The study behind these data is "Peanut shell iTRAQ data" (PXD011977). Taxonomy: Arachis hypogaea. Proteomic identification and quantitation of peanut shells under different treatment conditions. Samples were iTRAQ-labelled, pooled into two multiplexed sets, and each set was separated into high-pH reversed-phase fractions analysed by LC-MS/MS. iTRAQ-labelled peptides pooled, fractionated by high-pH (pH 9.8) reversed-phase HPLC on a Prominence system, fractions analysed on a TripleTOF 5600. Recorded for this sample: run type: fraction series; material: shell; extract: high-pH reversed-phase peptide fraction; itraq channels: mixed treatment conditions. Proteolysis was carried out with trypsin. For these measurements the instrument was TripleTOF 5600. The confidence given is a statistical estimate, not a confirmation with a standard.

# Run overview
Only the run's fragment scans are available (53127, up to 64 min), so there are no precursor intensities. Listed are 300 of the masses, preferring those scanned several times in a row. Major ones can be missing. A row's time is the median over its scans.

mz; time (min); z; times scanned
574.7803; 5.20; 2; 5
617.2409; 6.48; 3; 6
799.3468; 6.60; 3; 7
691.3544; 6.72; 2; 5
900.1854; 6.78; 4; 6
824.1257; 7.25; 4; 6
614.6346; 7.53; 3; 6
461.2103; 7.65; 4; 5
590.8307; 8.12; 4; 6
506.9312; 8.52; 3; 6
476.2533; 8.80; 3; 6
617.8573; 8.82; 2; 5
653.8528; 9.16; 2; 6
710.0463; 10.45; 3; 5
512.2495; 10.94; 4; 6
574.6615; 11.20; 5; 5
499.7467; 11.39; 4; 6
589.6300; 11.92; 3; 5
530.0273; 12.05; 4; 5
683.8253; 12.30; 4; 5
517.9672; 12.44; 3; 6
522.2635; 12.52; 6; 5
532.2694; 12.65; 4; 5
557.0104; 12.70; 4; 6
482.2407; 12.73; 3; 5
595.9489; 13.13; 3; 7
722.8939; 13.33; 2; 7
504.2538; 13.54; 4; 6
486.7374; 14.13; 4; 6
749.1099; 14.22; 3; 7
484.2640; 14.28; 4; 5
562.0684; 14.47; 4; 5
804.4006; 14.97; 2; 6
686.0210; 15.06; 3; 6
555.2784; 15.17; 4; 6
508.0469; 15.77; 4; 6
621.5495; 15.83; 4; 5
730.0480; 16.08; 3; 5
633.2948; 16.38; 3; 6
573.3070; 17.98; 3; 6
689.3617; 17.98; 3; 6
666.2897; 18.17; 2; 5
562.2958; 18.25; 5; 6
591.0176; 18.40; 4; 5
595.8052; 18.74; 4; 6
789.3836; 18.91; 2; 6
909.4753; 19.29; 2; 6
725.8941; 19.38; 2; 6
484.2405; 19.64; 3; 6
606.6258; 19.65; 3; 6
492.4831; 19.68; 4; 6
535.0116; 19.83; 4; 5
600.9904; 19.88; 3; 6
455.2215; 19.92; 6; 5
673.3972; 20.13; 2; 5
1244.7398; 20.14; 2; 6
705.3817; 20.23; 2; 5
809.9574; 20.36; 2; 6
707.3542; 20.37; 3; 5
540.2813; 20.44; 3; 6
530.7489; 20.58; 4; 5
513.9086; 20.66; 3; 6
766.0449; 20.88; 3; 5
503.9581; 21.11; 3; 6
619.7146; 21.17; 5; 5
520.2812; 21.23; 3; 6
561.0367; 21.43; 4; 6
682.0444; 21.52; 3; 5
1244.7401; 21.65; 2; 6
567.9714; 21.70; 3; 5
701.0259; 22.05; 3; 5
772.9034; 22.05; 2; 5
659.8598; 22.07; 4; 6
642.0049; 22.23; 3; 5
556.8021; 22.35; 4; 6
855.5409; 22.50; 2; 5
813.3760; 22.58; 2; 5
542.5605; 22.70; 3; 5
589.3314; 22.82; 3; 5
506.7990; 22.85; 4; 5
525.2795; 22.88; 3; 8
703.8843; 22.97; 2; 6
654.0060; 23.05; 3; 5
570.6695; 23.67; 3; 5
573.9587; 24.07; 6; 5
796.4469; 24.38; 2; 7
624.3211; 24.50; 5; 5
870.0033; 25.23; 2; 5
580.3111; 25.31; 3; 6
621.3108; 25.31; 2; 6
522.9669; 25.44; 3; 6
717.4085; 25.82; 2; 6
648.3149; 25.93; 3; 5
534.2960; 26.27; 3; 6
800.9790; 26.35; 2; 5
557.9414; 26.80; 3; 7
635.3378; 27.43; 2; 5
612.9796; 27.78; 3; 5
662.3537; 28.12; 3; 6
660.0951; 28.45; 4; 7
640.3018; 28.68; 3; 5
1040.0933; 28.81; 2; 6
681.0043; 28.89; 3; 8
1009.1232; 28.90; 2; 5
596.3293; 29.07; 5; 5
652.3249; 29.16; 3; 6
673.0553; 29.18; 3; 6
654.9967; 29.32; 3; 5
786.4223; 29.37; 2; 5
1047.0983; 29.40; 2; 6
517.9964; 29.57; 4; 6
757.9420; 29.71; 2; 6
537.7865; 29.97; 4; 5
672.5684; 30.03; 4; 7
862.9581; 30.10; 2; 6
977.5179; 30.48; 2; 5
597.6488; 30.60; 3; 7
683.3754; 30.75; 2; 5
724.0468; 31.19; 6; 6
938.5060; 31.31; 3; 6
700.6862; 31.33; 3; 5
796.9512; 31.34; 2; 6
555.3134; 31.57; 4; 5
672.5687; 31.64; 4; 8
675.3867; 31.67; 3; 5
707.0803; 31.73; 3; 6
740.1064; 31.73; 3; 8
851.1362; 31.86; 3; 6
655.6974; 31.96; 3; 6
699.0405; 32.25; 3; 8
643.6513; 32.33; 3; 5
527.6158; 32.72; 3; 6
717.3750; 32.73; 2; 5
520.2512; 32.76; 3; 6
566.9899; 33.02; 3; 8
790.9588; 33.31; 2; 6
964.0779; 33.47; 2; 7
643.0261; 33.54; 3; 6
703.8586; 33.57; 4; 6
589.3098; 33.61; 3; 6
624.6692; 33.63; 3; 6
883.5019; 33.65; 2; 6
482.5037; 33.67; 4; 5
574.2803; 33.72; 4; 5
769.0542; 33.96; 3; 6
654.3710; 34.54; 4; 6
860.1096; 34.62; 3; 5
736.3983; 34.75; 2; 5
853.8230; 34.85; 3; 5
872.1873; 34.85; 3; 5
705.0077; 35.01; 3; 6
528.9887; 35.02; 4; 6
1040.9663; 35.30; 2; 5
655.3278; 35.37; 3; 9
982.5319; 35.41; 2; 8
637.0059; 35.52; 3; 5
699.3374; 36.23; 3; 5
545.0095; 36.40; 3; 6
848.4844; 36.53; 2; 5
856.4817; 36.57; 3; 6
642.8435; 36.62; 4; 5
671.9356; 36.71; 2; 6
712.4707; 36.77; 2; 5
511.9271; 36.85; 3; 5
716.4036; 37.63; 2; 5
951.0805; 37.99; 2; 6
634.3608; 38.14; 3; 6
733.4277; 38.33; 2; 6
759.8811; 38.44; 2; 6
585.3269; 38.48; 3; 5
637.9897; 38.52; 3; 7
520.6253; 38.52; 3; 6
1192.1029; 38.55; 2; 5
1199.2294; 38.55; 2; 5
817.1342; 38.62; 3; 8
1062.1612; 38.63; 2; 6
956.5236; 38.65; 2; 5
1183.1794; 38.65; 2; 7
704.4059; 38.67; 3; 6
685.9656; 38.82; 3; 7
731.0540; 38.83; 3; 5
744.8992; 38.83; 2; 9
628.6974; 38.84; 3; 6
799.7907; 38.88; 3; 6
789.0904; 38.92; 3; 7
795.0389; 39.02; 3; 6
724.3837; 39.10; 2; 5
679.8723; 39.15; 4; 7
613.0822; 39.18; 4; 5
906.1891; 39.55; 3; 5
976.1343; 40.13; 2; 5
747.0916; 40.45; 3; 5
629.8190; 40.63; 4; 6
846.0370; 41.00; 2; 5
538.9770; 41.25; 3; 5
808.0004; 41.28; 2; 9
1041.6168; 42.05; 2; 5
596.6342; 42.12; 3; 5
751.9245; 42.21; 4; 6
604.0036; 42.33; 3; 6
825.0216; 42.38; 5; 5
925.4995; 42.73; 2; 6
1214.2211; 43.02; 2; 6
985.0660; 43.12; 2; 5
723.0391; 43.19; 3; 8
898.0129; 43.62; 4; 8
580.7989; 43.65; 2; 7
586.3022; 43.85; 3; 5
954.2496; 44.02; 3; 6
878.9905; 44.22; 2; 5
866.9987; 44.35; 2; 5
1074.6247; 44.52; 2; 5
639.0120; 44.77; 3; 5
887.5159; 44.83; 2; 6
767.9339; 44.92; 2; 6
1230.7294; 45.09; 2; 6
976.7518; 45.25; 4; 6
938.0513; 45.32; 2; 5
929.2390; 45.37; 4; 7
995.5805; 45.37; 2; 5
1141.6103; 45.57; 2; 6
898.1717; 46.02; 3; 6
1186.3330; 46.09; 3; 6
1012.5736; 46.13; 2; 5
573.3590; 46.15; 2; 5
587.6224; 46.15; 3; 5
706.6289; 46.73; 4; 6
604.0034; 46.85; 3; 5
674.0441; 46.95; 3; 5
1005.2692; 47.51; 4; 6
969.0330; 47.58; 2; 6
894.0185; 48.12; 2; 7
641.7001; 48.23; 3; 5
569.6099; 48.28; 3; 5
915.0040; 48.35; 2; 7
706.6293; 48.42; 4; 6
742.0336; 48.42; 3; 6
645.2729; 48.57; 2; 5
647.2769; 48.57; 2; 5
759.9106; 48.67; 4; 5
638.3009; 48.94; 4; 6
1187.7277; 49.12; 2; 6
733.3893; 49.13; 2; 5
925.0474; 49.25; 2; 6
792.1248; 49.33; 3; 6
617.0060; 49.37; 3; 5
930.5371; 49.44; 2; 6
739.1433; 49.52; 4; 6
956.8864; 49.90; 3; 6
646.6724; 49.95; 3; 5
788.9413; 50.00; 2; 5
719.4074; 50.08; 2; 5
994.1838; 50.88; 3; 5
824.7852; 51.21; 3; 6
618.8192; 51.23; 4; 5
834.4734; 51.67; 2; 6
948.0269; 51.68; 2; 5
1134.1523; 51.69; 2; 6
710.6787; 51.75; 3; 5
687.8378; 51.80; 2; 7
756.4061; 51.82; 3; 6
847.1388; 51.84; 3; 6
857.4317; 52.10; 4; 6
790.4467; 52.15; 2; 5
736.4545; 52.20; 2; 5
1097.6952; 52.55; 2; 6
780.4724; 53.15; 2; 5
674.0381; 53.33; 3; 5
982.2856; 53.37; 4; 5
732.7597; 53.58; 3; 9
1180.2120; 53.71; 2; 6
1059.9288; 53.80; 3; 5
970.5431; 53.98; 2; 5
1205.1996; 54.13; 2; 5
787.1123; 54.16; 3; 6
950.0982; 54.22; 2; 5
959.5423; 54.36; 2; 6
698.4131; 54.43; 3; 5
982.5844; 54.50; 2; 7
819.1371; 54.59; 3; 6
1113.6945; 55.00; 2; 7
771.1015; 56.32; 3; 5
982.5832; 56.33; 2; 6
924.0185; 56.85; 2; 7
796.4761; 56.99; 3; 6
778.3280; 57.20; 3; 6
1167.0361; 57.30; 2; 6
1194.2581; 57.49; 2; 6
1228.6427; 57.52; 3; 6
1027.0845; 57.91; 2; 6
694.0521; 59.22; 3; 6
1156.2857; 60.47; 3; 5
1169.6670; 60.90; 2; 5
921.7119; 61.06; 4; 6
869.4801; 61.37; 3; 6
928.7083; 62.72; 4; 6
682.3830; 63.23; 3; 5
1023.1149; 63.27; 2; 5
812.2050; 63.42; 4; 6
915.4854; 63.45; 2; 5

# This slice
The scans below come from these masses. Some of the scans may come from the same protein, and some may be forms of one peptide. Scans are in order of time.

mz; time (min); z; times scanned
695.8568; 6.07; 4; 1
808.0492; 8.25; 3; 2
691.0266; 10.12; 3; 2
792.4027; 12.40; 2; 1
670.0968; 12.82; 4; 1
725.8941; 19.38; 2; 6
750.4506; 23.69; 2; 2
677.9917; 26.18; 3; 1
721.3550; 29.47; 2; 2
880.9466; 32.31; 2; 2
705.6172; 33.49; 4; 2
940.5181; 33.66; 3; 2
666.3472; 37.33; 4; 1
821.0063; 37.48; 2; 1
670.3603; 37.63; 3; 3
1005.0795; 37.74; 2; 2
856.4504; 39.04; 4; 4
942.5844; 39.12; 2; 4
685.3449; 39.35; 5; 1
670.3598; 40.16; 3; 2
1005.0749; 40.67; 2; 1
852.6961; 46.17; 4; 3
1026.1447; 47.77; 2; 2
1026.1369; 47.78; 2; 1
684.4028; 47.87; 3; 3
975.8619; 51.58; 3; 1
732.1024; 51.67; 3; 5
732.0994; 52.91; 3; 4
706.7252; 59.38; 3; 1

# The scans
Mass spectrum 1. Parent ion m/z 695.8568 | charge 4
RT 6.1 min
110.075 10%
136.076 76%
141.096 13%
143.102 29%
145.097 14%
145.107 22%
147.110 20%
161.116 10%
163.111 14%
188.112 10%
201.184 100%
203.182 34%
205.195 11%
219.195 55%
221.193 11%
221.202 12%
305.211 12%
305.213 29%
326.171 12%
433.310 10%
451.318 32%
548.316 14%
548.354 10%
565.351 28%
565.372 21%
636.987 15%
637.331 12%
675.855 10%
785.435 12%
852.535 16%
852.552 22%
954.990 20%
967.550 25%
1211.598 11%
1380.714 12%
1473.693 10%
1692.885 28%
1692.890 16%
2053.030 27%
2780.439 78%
Candidates, best first:
1) [iTRAQ8plex]-K[iTRAQ8plex]DDEDRPIDTDSGYNK[iTRAQ8plex]	tentative
2) [iTRAQ8plex]-K[iTRAQ8plex]DDEDRPLDTDSGYNK[iTRAQ8plex]	tentative
Protein: Abscisic stress-ripening protein (Ahy_B09g099345, A0A444XUG3)
Marked peaks for the first candidate:
136.076	immonium Y
305.211	whole tag
326.171	PID internal
451.318	y1
565.351	y2
636.987	b11³⁺
675.855	b6-NH3²⁺
785.435	y4
852.535	b2
954.990	b11²⁺
967.550	b3
1692.890	b9
2053.030	b13
2780.439	p

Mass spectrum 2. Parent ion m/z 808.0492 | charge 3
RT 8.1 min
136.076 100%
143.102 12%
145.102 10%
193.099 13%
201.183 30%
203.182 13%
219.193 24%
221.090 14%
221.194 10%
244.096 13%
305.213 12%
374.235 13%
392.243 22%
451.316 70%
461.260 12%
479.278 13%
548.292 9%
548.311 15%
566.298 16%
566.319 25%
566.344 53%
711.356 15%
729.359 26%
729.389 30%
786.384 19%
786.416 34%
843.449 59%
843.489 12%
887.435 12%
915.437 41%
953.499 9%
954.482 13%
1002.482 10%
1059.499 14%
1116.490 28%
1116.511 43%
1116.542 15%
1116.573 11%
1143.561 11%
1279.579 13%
Candidates, best first:
1) [iTRAQ8plex]-SSSYGESGGYGDQGGYDK[iTRAQ8plex]	firm
Protein: Abscisic stress-ripening protein (Ahy_B09g099345, A0A444XUG3)
Marked peaks:
136.076	immonium Y
193.099	YG-CO internal
221.090	YG internal
305.213	whole tag
392.243	b1
451.316	y1
461.260	b2-H2O
479.278	b2
548.292	b3-H2O
566.319	b3
566.344	y2
711.356	b4-H2O
729.359	b4
786.384	b5
786.416	y4
843.449	y5
915.437	b6
953.499	y6-H2O
954.482	y6-NH3
1002.482	b7
1059.499	b8
1116.511	b9
1143.561	y8
1279.579	b10

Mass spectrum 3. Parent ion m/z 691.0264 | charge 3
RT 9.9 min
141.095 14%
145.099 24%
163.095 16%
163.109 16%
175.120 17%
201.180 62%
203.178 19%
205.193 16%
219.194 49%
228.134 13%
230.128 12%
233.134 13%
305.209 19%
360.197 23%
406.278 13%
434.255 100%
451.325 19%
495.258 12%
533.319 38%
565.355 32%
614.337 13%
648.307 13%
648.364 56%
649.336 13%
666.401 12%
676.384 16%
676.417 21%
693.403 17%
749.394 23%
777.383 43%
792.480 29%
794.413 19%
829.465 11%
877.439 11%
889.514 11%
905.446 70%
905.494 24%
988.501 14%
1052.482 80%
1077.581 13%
Candidates, best first:
1) [iTRAQ8plex]-EVDEQM[Oxidation]INVQNK[iTRAQ8plex]	tentative
2) [iTRAQ8plex]-EVDEQM[Oxidation]LNVQNK[iTRAQ8plex]	tentative
Protein: Tubulin beta chain (Ahy_B09g100240, A0A444XW61)
Marked peaks for the first candidate:
228.134	IN internal
305.209	whole tag
434.255	b1
533.319	b2
565.355	y2
676.384	y3-NH3
693.403	y3
749.394	a4
777.383	b4
792.480	y4
889.514	y5-NH3
905.446	b5
1052.482	b6

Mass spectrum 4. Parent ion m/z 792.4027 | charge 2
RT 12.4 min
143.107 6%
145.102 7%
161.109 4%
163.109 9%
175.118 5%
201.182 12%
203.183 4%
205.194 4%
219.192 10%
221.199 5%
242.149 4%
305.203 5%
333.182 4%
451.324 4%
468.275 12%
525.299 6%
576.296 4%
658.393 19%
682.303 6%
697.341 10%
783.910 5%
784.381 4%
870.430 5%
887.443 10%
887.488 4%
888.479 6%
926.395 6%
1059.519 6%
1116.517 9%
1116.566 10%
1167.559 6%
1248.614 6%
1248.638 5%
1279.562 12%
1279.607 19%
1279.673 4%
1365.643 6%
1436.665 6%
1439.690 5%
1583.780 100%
Candidates, best first:
1) [iTRAQ8plex]-YGGN[Deamidated]NDLQLER	firm
Protein: Tubulin beta chain (Ahy_B09g100240, A0A444XW61)
Marked peaks:
175.118	y1
468.275	b1
525.299	b2
658.393	y5
697.341	b4
870.430	y7-NH3
887.443	y7
1059.519	y9
1116.517	y10
1167.559	b8

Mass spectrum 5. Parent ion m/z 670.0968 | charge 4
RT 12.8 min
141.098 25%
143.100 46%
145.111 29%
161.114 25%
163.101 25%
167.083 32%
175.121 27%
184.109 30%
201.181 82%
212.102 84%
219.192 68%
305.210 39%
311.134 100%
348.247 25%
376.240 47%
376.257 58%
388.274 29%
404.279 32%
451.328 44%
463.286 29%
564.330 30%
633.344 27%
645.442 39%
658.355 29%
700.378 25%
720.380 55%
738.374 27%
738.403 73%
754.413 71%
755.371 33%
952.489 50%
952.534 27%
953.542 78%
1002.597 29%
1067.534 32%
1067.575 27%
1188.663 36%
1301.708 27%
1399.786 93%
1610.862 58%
Candidates, best first:
1) [iTRAQ8plex]-ASTSSLTDPNPNWSNRPPK[iTRAQ8plex]	firm
Protein: MORF/ORRM1/DAG-like MORF domain-containing protein (Ahy_B04g069117, A0A444ZBR6)
Marked peaks:
305.210	whole tag
376.257	b1
463.286	b2
564.330	b3
633.344	b4-H2O
700.378	y9²⁺
720.380	b5-H2O
738.403	b5
952.534	b7
1002.597	y6
1067.534	b8
1188.663	y7
1399.786	y9
1610.862	y11

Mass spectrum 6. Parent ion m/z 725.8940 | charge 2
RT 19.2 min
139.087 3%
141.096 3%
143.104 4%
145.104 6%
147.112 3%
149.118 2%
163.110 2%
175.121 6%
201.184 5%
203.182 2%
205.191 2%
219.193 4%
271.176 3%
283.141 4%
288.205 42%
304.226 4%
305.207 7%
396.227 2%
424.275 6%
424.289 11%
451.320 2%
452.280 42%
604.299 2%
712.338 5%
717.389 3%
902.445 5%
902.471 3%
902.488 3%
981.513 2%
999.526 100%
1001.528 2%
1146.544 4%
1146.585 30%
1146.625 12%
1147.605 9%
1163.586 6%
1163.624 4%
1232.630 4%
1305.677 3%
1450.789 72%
Candidates, best first:
1) [iTRAQ8plex]-FPGQLNSDLR	firm
Protein: Tubulin beta chain (Ahy_B09g100240, A0A444XW61)
Marked peaks:
175.121	y1
271.176	y2-NH3
283.141	PGQ internal
288.205	y2
396.227	PGQL internal
424.289	a1
452.280	b1
604.299	y5
717.389	y6
902.471	y8
981.513	y9-H2O
999.526	y9
1146.585	b8-NH3
1163.586	b8
1450.789	p

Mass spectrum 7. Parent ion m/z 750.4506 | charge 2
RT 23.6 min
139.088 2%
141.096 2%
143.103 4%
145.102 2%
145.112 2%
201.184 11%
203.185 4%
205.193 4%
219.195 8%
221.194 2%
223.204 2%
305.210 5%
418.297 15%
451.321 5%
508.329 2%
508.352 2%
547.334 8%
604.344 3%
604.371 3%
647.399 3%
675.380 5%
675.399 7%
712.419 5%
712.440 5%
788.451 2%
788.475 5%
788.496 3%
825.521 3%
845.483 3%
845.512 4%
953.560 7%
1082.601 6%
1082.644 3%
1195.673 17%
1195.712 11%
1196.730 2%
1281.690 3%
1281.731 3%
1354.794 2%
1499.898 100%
Candidates, best first:
1) [iTRAQ8plex]-IEGAIGFGK[iTRAQ8plex]	firm
Protein: Water stress and hypersensitive response domain-containing protein (Ahy_A07g031510, A0A445C427)
Marked peaks:
418.297	b1
451.321	y1
547.334	b2
604.371	b3
647.399	a4
675.399	b4
712.419	y4
788.475	b5
825.521	y5
845.512	b6
953.560	y7
1082.601	y8
1499.898	p

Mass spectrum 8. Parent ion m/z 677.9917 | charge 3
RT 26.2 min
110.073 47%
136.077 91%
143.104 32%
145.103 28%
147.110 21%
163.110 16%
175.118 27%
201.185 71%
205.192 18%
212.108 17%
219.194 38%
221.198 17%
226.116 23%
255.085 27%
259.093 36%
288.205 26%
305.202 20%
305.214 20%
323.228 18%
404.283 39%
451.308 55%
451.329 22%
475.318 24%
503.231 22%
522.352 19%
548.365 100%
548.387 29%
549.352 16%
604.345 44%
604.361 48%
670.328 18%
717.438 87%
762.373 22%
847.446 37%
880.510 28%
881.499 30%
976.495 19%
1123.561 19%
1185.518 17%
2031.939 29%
Candidates, best first:
1) [iTRAQ8plex]-DRGVDEFFSEEEIR	good
Protein: Calmodulin-binding protein 60 B (Ahy_B01g055097, A0A445AV84)
Marked peaks:
175.118	y1
288.205	y2
305.214	whole tag
670.328	b9-H2O²⁺
762.373	y6
847.446	b5
976.495	b6
1123.561	b7

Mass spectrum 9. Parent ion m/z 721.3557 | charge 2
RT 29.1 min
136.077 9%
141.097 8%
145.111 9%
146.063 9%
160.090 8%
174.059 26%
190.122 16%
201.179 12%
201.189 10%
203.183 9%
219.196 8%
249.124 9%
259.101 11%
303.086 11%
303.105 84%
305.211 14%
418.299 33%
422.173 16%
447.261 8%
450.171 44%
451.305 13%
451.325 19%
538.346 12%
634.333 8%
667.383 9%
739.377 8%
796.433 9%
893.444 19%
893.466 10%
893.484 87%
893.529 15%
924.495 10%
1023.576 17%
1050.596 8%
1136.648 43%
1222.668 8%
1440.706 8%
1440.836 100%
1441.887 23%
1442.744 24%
Candidates, best first:
1) [Acetyl]-MEFVPEESK[iTRAQ8plex]	firm
Protein: Proteasome assembly chaperone 2 (Ahy_A03g016597, A0A445E3T1)
Marked peaks:
146.063	a1
174.059	b1
303.105	b2
305.211	whole tag
422.173	a3
450.171	b3
451.325	y1
538.346	y2
667.383	y3
796.433	y4
893.484	y5

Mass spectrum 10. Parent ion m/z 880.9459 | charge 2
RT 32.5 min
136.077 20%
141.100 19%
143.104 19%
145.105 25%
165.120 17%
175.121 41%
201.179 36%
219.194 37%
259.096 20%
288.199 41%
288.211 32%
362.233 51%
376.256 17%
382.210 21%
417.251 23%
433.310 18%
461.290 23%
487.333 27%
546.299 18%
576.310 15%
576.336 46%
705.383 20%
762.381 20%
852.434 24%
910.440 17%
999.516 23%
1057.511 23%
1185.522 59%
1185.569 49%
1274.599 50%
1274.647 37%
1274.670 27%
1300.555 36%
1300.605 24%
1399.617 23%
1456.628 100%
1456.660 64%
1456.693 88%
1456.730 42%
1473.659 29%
Candidates, best first:
1) [iTRAQ8plex]-GVDEFFSEEEIR	firm
Protein: Calmodulin-binding protein 60 B (Ahy_B01g055097, A0A445AV84)
Marked peaks:
175.121	y1
288.199	y2
362.233	b1
417.251	y3
433.310	a2
546.299	y4
576.336	b3
705.383	b4
852.434	b5
999.516	b6
1185.522	y9
1300.555	y10
1399.617	y11
1473.659	b10

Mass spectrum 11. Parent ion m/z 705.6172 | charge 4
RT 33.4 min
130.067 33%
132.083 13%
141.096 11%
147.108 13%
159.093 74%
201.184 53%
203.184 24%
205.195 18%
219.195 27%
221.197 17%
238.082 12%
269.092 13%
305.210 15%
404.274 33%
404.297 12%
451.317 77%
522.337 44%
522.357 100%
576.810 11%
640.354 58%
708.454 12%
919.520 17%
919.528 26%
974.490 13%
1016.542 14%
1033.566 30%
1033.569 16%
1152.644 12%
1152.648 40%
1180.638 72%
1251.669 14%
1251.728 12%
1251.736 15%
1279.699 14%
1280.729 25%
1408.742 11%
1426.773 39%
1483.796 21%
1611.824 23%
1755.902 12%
Candidates, best first:
1) [iTRAQ8plex]-VFRPDNFVFGQSGAGNNWAK[iTRAQ8plex]	firm
Protein: a variant or close relative of Tubulin beta chain (Ahy_B09g100240, A0A444XW61)
Marked peaks:
159.093	immonium W
305.210	whole tag
404.274	b1
451.317	y1
522.357	y2
640.354	b8²⁺
919.528	b5
1016.542	b6-NH3
1033.569	b6
1152.644	a7
1180.638	b7
1279.699	b8
1426.773	b9
1483.796	b10
1755.902	b13

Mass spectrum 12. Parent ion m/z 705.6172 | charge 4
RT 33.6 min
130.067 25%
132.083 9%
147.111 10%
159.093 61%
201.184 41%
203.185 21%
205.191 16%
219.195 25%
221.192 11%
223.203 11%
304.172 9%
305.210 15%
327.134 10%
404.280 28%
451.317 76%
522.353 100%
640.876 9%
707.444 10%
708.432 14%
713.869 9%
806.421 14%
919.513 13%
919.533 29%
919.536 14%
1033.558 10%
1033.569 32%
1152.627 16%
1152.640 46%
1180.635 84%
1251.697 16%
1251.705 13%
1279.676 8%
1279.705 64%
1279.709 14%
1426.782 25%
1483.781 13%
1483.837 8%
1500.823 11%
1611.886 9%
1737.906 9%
Same precursor as scan 11 and at about the same time. Shared peaks include scan 11's b5, b6, b7, b8, b9, b10, y1 and y2.
Candidates, best first:
1) [iTRAQ8plex]-VFRPDNFVFGQSGAGNNWAK[iTRAQ8plex]	firm
Protein: a variant or close relative of Tubulin beta chain (Ahy_B09g100240, A0A444XW61)
Marked peaks:
159.093	immonium W
305.210	whole tag
404.280	b1
451.317	y1
522.353	y2
707.444	b3
708.432	y3
806.421	b11²⁺
919.533	b5
1033.569	b6
1152.640	a7
1180.635	b7
1251.705	a8
1279.709	b8
1426.782	b9
1483.781	b10
1737.906	b13-H2O

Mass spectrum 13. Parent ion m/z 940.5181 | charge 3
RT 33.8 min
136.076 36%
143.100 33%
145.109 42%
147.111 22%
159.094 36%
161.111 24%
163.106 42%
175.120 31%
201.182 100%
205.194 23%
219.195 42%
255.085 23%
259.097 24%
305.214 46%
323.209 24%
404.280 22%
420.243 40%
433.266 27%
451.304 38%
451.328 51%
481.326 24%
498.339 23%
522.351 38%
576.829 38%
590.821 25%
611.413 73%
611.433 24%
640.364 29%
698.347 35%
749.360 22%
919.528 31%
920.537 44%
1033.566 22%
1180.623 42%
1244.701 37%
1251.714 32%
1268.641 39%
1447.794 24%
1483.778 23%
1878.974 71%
Same neutral mass as scan 11, in a different charge state and at about the same time. The peaks in common include scan 11's b1, b5, b6, b7, b8²⁺, b10 and y2.
Candidates, best first:
1) [iTRAQ8plex]-VFRPDNFVFGQSGAGNNWAK[iTRAQ8plex]	good
Protein: a variant or close relative of Tubulin beta chain (Ahy_B09g100240, A0A444XW61)
Marked peaks:
159.094	immonium W
305.214	whole tag
404.280	b1
522.351	y2
590.821	b7²⁺
640.364	b8²⁺
919.528	b5
1033.566	b6
1180.623	b7
1483.778	b10

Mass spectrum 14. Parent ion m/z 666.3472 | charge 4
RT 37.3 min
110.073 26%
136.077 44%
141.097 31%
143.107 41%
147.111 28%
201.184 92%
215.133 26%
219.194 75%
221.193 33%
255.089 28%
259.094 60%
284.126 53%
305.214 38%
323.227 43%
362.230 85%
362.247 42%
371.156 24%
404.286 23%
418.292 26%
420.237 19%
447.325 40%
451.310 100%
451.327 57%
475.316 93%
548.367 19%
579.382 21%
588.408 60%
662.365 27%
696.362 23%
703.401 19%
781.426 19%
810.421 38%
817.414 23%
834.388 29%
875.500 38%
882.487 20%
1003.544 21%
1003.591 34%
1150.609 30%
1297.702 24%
Candidates, best first:
1) [iTRAQ8plex]-GLITGEQFFPADSLTDSQK[iTRAQ8plex]	firm
Protein: Calmodulin-binding protein 60 B (Ahy_B01g055097, A0A445AV84)
Marked peaks:
305.214	whole tag
362.230	b1
371.156	PADS internal
447.325	a2
451.310	y1
475.316	b2
579.382	y2
588.408	b3
781.426	y4
875.500	b6
882.487	y5
1003.591	b7
1297.702	b9

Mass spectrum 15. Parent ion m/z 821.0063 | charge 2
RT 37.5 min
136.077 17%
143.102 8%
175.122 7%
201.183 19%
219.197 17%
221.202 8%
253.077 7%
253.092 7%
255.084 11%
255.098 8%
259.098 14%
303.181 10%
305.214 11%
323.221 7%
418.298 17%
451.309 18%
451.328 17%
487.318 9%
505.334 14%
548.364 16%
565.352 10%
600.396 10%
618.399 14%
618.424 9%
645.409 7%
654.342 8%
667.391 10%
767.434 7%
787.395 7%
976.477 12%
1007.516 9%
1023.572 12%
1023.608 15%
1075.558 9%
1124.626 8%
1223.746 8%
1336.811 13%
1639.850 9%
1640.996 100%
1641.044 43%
Candidates, best first:
1) [iTRAQ8plex]-LSLPLFTGGK[iTRAQ8plex]	tentative
Protein: Calmodulin-binding protein 60 B (Ahy_B01g055097, A0A445AV84), if the peptide is right
Marked peaks:
305.214	whole tag
418.298	b1
451.309	y1
487.318	b2-H2O
505.334	b2
565.352	y3
600.396	b3-H2O
618.424	b3
1023.608	y7
1223.746	y9

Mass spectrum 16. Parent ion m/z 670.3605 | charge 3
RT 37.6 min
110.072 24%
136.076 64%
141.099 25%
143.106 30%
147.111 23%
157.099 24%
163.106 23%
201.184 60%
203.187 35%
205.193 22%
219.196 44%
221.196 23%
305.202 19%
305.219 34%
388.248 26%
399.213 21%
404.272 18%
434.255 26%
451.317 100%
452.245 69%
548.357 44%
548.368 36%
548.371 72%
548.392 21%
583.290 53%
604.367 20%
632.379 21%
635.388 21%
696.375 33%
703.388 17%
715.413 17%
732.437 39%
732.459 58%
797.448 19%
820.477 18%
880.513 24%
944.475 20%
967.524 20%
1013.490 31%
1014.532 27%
Candidates, best first:
1) [iTRAQ8plex]-M[Oxidation]MLTFSVFPSPK[iTRAQ8plex]	good
Protein: Tubulin beta chain (Ahy_B09g100240, A0A444XW61)
Marked peaks:
451.317	y1
452.245	b1
548.371	y2
583.290	b2
632.379	b3-CH4SO
696.375	b3
732.459	y4
944.475	b5
967.524	b6-CH4SO
1013.490	b6-H2O

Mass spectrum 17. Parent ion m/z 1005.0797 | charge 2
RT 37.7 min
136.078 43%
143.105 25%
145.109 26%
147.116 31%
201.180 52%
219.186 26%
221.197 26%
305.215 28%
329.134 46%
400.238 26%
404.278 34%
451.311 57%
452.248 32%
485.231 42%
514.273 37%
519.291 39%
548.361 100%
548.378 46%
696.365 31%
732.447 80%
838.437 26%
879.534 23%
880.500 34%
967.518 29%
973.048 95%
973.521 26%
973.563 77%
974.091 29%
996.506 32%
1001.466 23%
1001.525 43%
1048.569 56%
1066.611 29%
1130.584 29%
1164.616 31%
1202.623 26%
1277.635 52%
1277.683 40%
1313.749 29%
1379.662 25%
The same neutral mass as scan 16, at another charge and at about the same time. The peaks in common include scan 16's b1, b3, y1, y2 and y4.
Candidates, best first:
1) [iTRAQ8plex]-M[Oxidation]MLTFSVFPSPK[iTRAQ8plex]	firm
Protein: Tubulin beta chain (Ahy_B09g100240, A0A444XW61)
Marked peaks:
451.311	y1
452.248	b1
519.291	b2-CH4SO
548.378	y2
696.365	b3
732.447	y4
879.534	y5
967.518	b6-CH4SO
973.048	p-CH4SO²⁺
1130.584	b7
1277.635	b8
1313.749	y9

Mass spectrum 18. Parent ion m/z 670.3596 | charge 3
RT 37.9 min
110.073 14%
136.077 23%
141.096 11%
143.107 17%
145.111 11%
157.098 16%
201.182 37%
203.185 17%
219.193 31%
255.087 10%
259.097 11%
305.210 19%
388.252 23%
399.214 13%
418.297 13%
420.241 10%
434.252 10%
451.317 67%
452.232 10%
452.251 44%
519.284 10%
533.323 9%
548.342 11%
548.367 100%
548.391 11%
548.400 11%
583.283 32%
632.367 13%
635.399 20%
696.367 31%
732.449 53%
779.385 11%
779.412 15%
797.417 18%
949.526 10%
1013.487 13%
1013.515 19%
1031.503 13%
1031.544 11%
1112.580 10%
The same precursor as scan 16 and at about the same time. The peaks in common include that scan's b1, b2, b3, y1, y2 and y4.
Candidates, best first:
1) [iTRAQ8plex]-M[Oxidation]MLTFSVFPSPK[iTRAQ8plex]	fair
2) [iTRAQ8plex]-MM[Oxidation]LTFSVFPSPK[iTRAQ8plex]	speculative
Protein: Tubulin beta chain (Ahy_B09g100240, A0A444XW61)
Marked peaks for the first candidate:
305.210	whole tag
451.317	y1
452.251	b1
519.284	b2-CH4SO
548.367	y2
583.283	b2
632.367	b3-CH4SO
635.399	y3
696.367	b3
732.449	y4
779.412	b4-H2O
797.417	b4
1013.515	b6-H2O
1031.503	b6
1112.580	b7-H2O

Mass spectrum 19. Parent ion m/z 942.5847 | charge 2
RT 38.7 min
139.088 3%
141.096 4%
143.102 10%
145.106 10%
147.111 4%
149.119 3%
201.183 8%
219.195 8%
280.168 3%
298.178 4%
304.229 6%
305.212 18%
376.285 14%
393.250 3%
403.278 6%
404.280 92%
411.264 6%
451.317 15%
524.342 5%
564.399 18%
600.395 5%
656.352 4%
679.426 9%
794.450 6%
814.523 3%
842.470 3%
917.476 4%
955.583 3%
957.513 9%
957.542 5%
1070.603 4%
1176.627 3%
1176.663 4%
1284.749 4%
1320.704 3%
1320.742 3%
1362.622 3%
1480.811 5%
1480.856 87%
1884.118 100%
Candidates, best first:
1) [iTRAQ8plex]-VPVTLIYDDIK[iTRAQ8plex]	firm
Protein: Water stress and hypersensitive response domain-containing protein (Ahy_A07g031510, A0A445C427)
Marked peaks:
305.212	whole tag
376.285	a1
404.280	b1
451.317	y1
524.342	PVTLI internal
564.399	y2
600.395	b3
679.426	y3
794.450	y4
814.523	b5
957.513	y5
1070.603	y6
1284.749	y8
1320.742	b9
1480.856	y10
1884.118	p

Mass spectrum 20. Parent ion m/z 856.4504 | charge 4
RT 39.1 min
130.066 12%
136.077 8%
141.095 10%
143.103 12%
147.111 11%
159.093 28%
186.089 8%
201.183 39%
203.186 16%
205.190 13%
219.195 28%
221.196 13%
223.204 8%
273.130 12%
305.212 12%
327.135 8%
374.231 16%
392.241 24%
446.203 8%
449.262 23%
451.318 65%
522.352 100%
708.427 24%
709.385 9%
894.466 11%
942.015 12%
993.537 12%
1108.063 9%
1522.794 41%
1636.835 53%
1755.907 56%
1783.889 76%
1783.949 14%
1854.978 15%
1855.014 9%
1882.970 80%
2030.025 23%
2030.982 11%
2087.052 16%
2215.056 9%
Candidates, best first:
1) [iTRAQ8plex]-SGPYGQIFRPDNFVFGQSGAGNNWAK[iTRAQ8plex]	firm
Protein: Tubulin beta chain (Ahy_B09g100240, A0A444XW61)
Marked peaks:
136.077	immonium Y
159.093	immonium W
305.212	whole tag
392.241	b1
446.203	PYGQ internal
449.262	b2
451.318	y1
522.352	y2
708.427	y3
709.385	b4
894.466	b6
993.537	y6
1108.063	b17²⁺
1522.794	b11
1636.835	b12
1755.907	a13
1783.889	b13
1854.978	a14
1882.970	b14
2030.025	b15
2087.052	b16

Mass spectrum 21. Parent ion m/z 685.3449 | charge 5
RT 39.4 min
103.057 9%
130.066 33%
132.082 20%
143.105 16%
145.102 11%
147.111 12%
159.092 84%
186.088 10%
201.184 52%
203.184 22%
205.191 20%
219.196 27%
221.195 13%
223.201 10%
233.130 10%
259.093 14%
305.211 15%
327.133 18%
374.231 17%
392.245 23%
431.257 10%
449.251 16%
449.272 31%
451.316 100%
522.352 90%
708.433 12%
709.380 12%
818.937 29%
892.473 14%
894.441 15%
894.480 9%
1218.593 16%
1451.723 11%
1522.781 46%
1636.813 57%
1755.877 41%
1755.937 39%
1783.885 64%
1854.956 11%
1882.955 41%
The same neutral mass as scan 20, in a different charge state and at about the same time. Shared peaks include that scan's b6, b11, b12, b13, b14, y1, y2 and y3.
Candidates, best first:
1) [iTRAQ8plex]-SGPYGQIFRPDNFVFGQSGAGNNWAK[iTRAQ8plex]	good
Protein: Tubulin beta chain (Ahy_B09g100240, A0A444XW61)
Marked peaks:
159.092	immonium W
186.088	GQ internal
305.211	whole tag
392.245	b1
431.257	b2-H2O
449.272	b2
451.316	y1
522.352	y2
708.433	y3
709.380	b4
818.937	b12²⁺
892.473	b13²⁺
894.480	b6
1522.781	b11
1636.813	b12
1783.885	b13
1882.955	b14

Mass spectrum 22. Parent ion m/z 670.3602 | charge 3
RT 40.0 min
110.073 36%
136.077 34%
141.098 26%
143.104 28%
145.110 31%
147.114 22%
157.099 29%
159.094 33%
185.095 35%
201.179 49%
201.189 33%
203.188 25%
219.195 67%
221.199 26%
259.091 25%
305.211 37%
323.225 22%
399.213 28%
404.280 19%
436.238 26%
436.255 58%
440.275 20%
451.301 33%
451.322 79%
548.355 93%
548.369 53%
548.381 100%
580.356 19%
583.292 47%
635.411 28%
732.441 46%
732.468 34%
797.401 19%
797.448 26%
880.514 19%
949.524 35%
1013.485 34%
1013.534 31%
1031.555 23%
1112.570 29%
Same precursor as scan 16, but 2 min later. A modification may sit on another residue here, which would move the fragments between the two sites. Shared peaks include that scan's b2, y1, y2 and y4.
Candidates, best first:
1) [iTRAQ8plex]-MM[Oxidation]LTFSVFPSPK[iTRAQ8plex]	firm
Protein: Tubulin beta chain (Ahy_B09g100240, A0A444XW61)
Marked peaks:
436.255	b1
440.275	y5²⁺
451.322	y1
548.369	y2
583.292	b2
635.411	y3
732.468	y4
1013.534	b6-H2O
1112.570	b7-H2O

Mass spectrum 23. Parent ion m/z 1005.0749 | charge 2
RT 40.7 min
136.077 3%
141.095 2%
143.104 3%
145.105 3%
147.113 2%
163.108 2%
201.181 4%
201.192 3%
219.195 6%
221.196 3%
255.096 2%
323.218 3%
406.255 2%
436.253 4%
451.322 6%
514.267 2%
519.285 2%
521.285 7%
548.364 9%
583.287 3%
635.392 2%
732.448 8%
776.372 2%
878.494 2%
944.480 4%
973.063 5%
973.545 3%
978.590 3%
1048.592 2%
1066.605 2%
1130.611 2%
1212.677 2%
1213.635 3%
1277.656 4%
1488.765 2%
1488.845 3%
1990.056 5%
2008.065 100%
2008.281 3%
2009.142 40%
The same precursor as scan 17, but 3 min later. A modification may sit on another residue here, which would move the fragments between the two sites. Recurring here: that scan's b8, y1, y2 and y4.
Candidates, best first:
1) [iTRAQ8plex]-MM[Oxidation]LTFSVFPSPK[iTRAQ8plex]	good
2) [iTRAQ8plex]-M[Oxidation]MLTFSVFPSPK[iTRAQ8plex]	speculative
Protein: Tubulin beta chain (Ahy_B09g100240, A0A444XW61)
Marked peaks for the first candidate:
436.253	b1
451.322	y1
519.285	b2-CH4SO
548.364	y2
583.287	b2
635.392	y3
732.448	y4
944.480	b5
978.590	y6
1048.592	y7-NH3
1130.611	b7
1212.677	y8
1277.656	b8

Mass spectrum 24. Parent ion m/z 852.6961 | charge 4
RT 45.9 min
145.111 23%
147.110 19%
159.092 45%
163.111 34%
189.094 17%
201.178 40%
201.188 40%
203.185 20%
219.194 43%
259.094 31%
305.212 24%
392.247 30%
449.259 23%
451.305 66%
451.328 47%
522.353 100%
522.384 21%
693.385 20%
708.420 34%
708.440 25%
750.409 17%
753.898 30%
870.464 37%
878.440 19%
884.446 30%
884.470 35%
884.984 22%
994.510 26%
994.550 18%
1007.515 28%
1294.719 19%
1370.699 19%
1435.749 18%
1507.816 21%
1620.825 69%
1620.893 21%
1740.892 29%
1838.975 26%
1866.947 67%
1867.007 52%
Candidates, best first:
1) [iTRAQ8plex]-SGPFGQIFRPDNFVFGQSGAGNN[Deamidated]WAK[iTRAQ8plex]	tentative
2) [iTRAQ8plex]-SGPFGQIFRPDNFVFGQSGAGN[Deamidated]NWAK[iTRAQ8plex]	speculative
3) [iTRAQ8plex]-SGPFGQIFRPDNFVFGQSGAGNNWAK[iTRAQ8plex] selected as M+1	speculative
Protein: a variant or close relative of Tubulin beta chain (Ahy_B09g100240, A0A444XW61)
Marked peaks for the first candidate:
159.092	immonium W
305.212	whole tag
392.247	b1
449.259	b2
522.353	y2
693.385	b4
708.440	y3
750.409	b5
753.898	b11²⁺
884.470	b13²⁺
994.510	y6
1007.515	b15²⁺
1294.719	b9
1620.825	b12
1838.975	a14
1867.007	b14

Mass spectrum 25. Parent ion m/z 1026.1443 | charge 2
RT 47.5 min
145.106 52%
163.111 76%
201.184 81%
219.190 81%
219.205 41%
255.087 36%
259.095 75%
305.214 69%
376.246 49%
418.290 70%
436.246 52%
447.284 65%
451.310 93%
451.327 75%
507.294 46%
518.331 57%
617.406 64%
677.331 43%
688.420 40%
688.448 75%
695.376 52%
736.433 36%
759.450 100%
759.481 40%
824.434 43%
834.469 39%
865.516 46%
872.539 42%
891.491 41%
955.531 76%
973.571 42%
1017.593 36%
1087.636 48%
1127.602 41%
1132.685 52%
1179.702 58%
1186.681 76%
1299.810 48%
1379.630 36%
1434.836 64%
Candidates, best first:
1) [iTRAQ8plex]-AAAVAALSQVLTAEK[iTRAQ8plex]	firm
Protein: HP domain-containing protein (Ahy_A06g026783, A0A445CLM5)
Marked peaks:
376.246	b1
447.284	b2
451.310	y1
518.331	b3
688.420	b5
759.481	b6
865.516	y5
872.539	b7
1017.593	p-NH3²⁺
1087.636	b9
1179.702	y8
1186.681	b10
1299.810	b11
1434.836	y11

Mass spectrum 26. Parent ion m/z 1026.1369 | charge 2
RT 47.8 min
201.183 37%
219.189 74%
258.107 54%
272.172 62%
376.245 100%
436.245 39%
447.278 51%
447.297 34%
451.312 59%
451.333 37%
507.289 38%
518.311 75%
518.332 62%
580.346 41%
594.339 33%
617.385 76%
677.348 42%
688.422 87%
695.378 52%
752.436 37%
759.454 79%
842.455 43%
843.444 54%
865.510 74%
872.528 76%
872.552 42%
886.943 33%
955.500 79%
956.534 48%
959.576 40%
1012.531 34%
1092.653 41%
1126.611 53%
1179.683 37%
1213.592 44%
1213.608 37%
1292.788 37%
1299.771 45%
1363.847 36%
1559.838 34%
The same precursor as scan 25 and at about the same time. The peaks in common include that scan's b1, b2, b3, b5, b7, y1, y5 and y8.
Candidates, best first:
1) [iTRAQ8plex]-AAAVAALSQVLTAEK[iTRAQ8plex]	firm
Protein: HP domain-containing protein (Ahy_A06g026783, A0A445CLM5)
Marked peaks:
376.245	b1
447.278	b2
451.312	y1
518.332	b3
580.346	y2
617.385	b4
688.422	b5
752.436	y4
759.454	b6
865.510	y5
872.552	b7
959.576	b8
1092.653	y7
1179.683	y8
1292.788	y9
1299.771	b11

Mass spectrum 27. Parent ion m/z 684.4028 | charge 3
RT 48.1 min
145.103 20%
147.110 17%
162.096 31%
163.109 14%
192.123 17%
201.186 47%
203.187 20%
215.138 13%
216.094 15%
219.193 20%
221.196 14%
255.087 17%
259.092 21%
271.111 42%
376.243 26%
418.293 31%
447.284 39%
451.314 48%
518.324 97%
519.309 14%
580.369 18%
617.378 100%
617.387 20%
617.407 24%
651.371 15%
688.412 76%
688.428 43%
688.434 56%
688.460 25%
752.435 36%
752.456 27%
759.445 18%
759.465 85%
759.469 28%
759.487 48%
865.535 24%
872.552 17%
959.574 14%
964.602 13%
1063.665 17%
Same neutral mass as scan 26, in a different charge state and at about the same time. Shared peaks include that scan's b2, b3, b4, b5, b6, b7, b8 and y1.
Candidates, best first:
1) [iTRAQ8plex]-AAAVAALSQVLTAEK[iTRAQ8plex]	firm
Protein: HP domain-containing protein (Ahy_A06g026783, A0A445CLM5)
Marked peaks:
376.243	b1
447.284	b2
451.314	y1
518.324	b3
580.369	y2
617.387	b4
688.428	b5
752.456	y4
759.465	b6
865.535	y5
872.552	b7
959.574	b8
964.602	y6

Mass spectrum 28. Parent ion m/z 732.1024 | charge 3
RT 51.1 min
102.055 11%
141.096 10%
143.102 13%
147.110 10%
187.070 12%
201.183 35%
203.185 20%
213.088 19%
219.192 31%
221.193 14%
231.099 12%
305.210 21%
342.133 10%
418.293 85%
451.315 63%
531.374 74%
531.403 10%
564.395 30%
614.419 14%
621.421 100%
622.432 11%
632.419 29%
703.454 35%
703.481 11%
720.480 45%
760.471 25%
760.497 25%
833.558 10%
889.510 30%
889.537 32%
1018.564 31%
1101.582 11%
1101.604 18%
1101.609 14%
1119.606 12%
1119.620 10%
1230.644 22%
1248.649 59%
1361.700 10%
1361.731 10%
Candidates, best first:
1) [iTRAQ8plex]-LITAGEETELLVGLK[iTRAQ8plex]	firm
Protein: Translocon-associated protein subunit alpha (Ahy_B03g067769, A0A445A7P6)
Marked peaks:
102.055	immonium E
187.070	GE internal
305.210	whole tag
418.293	b1
451.315	y1
531.374	b2
564.395	y2
614.419	b3-H2O
621.421	y3
632.419	b3
703.454	b4
720.480	y4
760.497	b5
833.558	y5
889.537	b6
1018.564	b7
1101.609	b8-H2O
1119.620	b8
1230.644	b9-H2O
1248.649	b9
1361.731	b10

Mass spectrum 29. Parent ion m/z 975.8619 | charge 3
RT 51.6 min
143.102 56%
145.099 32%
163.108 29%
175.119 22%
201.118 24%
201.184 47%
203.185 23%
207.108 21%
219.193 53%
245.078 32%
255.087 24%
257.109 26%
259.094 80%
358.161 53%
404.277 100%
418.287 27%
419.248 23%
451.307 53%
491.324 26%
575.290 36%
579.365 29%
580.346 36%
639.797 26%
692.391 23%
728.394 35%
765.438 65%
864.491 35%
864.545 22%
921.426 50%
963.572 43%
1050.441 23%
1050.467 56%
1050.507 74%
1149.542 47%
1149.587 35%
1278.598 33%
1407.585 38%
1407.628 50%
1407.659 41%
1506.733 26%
Candidates, best first:
1) [iTRAQ8plex]-VSGGSGGDEVEEVVDEIVVGEGAK[iTRAQ8plex]	good
Protein: Uncharacterized protein (Ahy_A10g047580, A0A445B309)
Marked peaks:
358.161	EVE internal
404.277	b1
579.365	y3
692.391	b5
765.438	y5
963.572	y7
1050.507	b9
1149.587	b10
1278.598	b11
1407.659	b12
1506.733	b13

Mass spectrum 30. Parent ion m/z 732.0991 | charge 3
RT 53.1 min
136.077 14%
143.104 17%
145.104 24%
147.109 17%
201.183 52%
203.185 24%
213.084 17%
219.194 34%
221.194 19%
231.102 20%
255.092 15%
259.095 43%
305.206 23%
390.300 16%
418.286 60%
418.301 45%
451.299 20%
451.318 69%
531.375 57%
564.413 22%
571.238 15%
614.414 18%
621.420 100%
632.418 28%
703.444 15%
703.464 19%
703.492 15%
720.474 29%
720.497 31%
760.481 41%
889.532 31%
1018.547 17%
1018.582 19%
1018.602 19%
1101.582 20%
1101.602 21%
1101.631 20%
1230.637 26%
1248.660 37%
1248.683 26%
The same precursor as scan 28, but 2 min later. Shared peaks include that scan's b4, b5, b6, b7, b9, y1, y3 and y4.
Candidates, best first:
1) [iTRAQ8plex]-LITAGEETELLVGLK[iTRAQ8plex]	firm
Protein: Translocon-associated protein subunit alpha (Ahy_B03g067769, A0A445A7P6)
Marked peaks:
259.095	EE internal
390.300	a1
418.301	b1
451.318	y1
531.375	b2
564.413	y2
614.414	b3-H2O
621.420	y3
632.418	b3
703.464	b4
720.497	y4
760.481	b5
889.532	b6
1018.582	b7
1101.602	b8-H2O
1230.637	b9-H2O
1248.660	b9

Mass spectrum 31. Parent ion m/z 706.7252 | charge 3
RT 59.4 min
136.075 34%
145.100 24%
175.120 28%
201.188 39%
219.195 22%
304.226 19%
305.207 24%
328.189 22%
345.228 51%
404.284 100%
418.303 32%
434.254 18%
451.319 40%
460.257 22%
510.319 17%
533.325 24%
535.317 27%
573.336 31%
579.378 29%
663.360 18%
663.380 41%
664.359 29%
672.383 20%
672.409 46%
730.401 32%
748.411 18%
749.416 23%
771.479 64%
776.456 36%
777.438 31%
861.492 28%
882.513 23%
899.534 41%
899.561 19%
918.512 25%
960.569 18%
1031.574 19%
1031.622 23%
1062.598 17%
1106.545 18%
Candidates, best first:
1) [iTRAQ8plex]-VMQLTDNIQVVLDAVR	firm
Protein: HTH La-type RNA-binding domain-containing protein (Ahy_B01g051368, A0A445ALS2)
Marked peaks:
175.120	y1
328.189	y6-NH3²⁺
345.228	y3
404.284	b1
460.257	y4
535.317	b2
573.336	y5
663.360	y12-NH3²⁺
663.380	b3
672.409	y6
771.479	y7
776.456	b4
882.513	y8-NH3
899.534	y8

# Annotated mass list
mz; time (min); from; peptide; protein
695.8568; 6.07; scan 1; [iTRAQ8plex]-K[iTRAQ8plex]DDEDRPIDTDSGYNK[iTRAQ8plex] (I or L uncertain); Abscisic stress-ripening protein (A0A444XUG3)
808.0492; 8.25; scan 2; [iTRAQ8plex]-SSSYGESGGYGDQGGYDK[iTRAQ8plex]; Abscisic stress-ripening protein (A0A444XUG3)
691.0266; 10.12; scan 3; [iTRAQ8plex]-EVDEQM[Oxidation]INVQNK[iTRAQ8plex] (I or L uncertain); Tubulin beta chain (A0A444XW61)
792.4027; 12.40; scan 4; [iTRAQ8plex]-YGGN[Deamidated]NDLQLER; Tubulin beta chain (A0A444XW61)
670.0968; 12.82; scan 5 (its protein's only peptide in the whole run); [iTRAQ8plex]-ASTSSLTDPNPNWSNRPPK[iTRAQ8plex]; MORF/ORRM1/DAG-like MORF domain-containing protein (A0A444ZBR6) (rests on one peptide)
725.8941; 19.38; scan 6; [iTRAQ8plex]-FPGQLNSDLR; Tubulin beta chain (A0A444XW61)
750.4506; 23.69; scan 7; [iTRAQ8plex]-IEGAIGFGK[iTRAQ8plex]; Water stress and hypersensitive response domain-containing protein (A0A445C427)
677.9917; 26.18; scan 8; [iTRAQ8plex]-DRGVDEFFSEEEIR; Calmodulin-binding protein 60 B (A0A445AV84)
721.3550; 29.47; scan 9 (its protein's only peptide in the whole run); [Acetyl]-MEFVPEESK[iTRAQ8plex]; Proteasome assembly chaperone 2 (A0A445E3T1) (rests on one peptide)
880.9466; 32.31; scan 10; [iTRAQ8plex]-GVDEFFSEEEIR; Calmodulin-binding protein 60 B (A0A445AV84)
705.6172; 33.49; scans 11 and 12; [iTRAQ8plex]-VFRPDNFVFGQSGAGNNWAK[iTRAQ8plex]; a variant or close relative of Tubulin beta chain (A0A444XW61)
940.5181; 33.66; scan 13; [iTRAQ8plex]-VFRPDNFVFGQSGAGNNWAK[iTRAQ8plex]; a variant or close relative of Tubulin beta chain (A0A444XW61)
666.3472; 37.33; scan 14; [iTRAQ8plex]-GLITGEQFFPADSLTDSQK[iTRAQ8plex]; Calmodulin-binding protein 60 B (A0A445AV84)
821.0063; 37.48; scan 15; [iTRAQ8plex]-LSLPLFTGGK[iTRAQ8plex] (uncertain); Calmodulin-binding protein 60 B (A0A445AV84), if the peptide is right
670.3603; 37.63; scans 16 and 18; [iTRAQ8plex]-M[Oxidation]MLTFSVFPSPK[iTRAQ8plex]; Tubulin beta chain (A0A444XW61)
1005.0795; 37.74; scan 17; [iTRAQ8plex]-M[Oxidation]MLTFSVFPSPK[iTRAQ8plex]; Tubulin beta chain (A0A444XW61)
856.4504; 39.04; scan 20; [iTRAQ8plex]-SGPYGQIFRPDNFVFGQSGAGNNWAK[iTRAQ8plex]; Tubulin beta chain (A0A444XW61)
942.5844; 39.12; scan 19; [iTRAQ8plex]-VPVTLIYDDIK[iTRAQ8plex]; Water stress and hypersensitive response domain-containing protein (A0A445C427)
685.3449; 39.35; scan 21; [iTRAQ8plex]-SGPYGQIFRPDNFVFGQSGAGNNWAK[iTRAQ8plex]; Tubulin beta chain (A0A444XW61)
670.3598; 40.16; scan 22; [iTRAQ8plex]-MM[Oxidation]LTFSVFPSPK[iTRAQ8plex]; Tubulin beta chain (A0A444XW61)
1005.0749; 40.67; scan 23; [iTRAQ8plex]-MM[Oxidation]LTFSVFPSPK[iTRAQ8plex] (site uncertain); Tubulin beta chain (A0A444XW61)
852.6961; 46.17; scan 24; [iTRAQ8plex]-SGPFGQIFRPDNFVFGQSGAGNN[Deamidated]WAK[iTRAQ8plex] (modification uncertain); a variant or close relative of Tubulin beta chain (A0A444XW61)
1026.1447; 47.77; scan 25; [iTRAQ8plex]-AAAVAALSQVLTAEK[iTRAQ8plex]; HP domain-containing protein (A0A445CLM5)
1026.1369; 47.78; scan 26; [iTRAQ8plex]-AAAVAALSQVLTAEK[iTRAQ8plex]; HP domain-containing protein (A0A445CLM5)
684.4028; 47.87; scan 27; [iTRAQ8plex]-AAAVAALSQVLTAEK[iTRAQ8plex]; HP domain-containing protein (A0A445CLM5)
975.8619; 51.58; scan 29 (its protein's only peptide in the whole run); [iTRAQ8plex]-VSGGSGGDEVEEVVDEIVVGEGAK[iTRAQ8plex]; Uncharacterized protein (A0A445B309) (rests on one peptide)
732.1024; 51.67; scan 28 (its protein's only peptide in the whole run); [iTRAQ8plex]-LITAGEETELLVGLK[iTRAQ8plex]; Translocon-associated protein subunit alpha (A0A445A7P6) (rests on one peptide)
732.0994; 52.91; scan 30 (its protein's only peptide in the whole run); [iTRAQ8plex]-LITAGEETELLVGLK[iTRAQ8plex]; Translocon-associated protein subunit alpha (A0A445A7P6) (rests on one peptide)
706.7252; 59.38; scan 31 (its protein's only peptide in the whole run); [iTRAQ8plex]-VMQLTDNIQVVLDAVR; HTH La-type RNA-binding domain-containing protein (A0A445ALS2) (rests on one peptide)

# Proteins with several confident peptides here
- Scans 1 and 2: 2 peptides of Abscisic stress-ripening protein (Ahy_B09g099345, A0A444XUG3). These scans cover residues 15-30 and 72-89 of its 223 residues.
- Scans 3, 4, 6, 11, 12, 13, 16, 17, 18, 20, 21, 22, 23 and 24: 7 peptides of Tubulin beta chain (Ahy_B09g100240, A0A444XW61) or of its close relatives.
- Scans 7 and 19: 2 peptides of Water stress and hypersensitive response domain-containing protein (Ahy_A07g031510, A0A445C427). These scans cover residues 47-55 and 126-136 of its 324 residues.
- Scans 8, 10 and 14: 3 peptides of Calmodulin-binding protein 60 B (Ahy_B01g055097, A0A445AV84). These scans cover residues 397-415 and 582-595 of its 684 residues. Scan 15 may belong here too.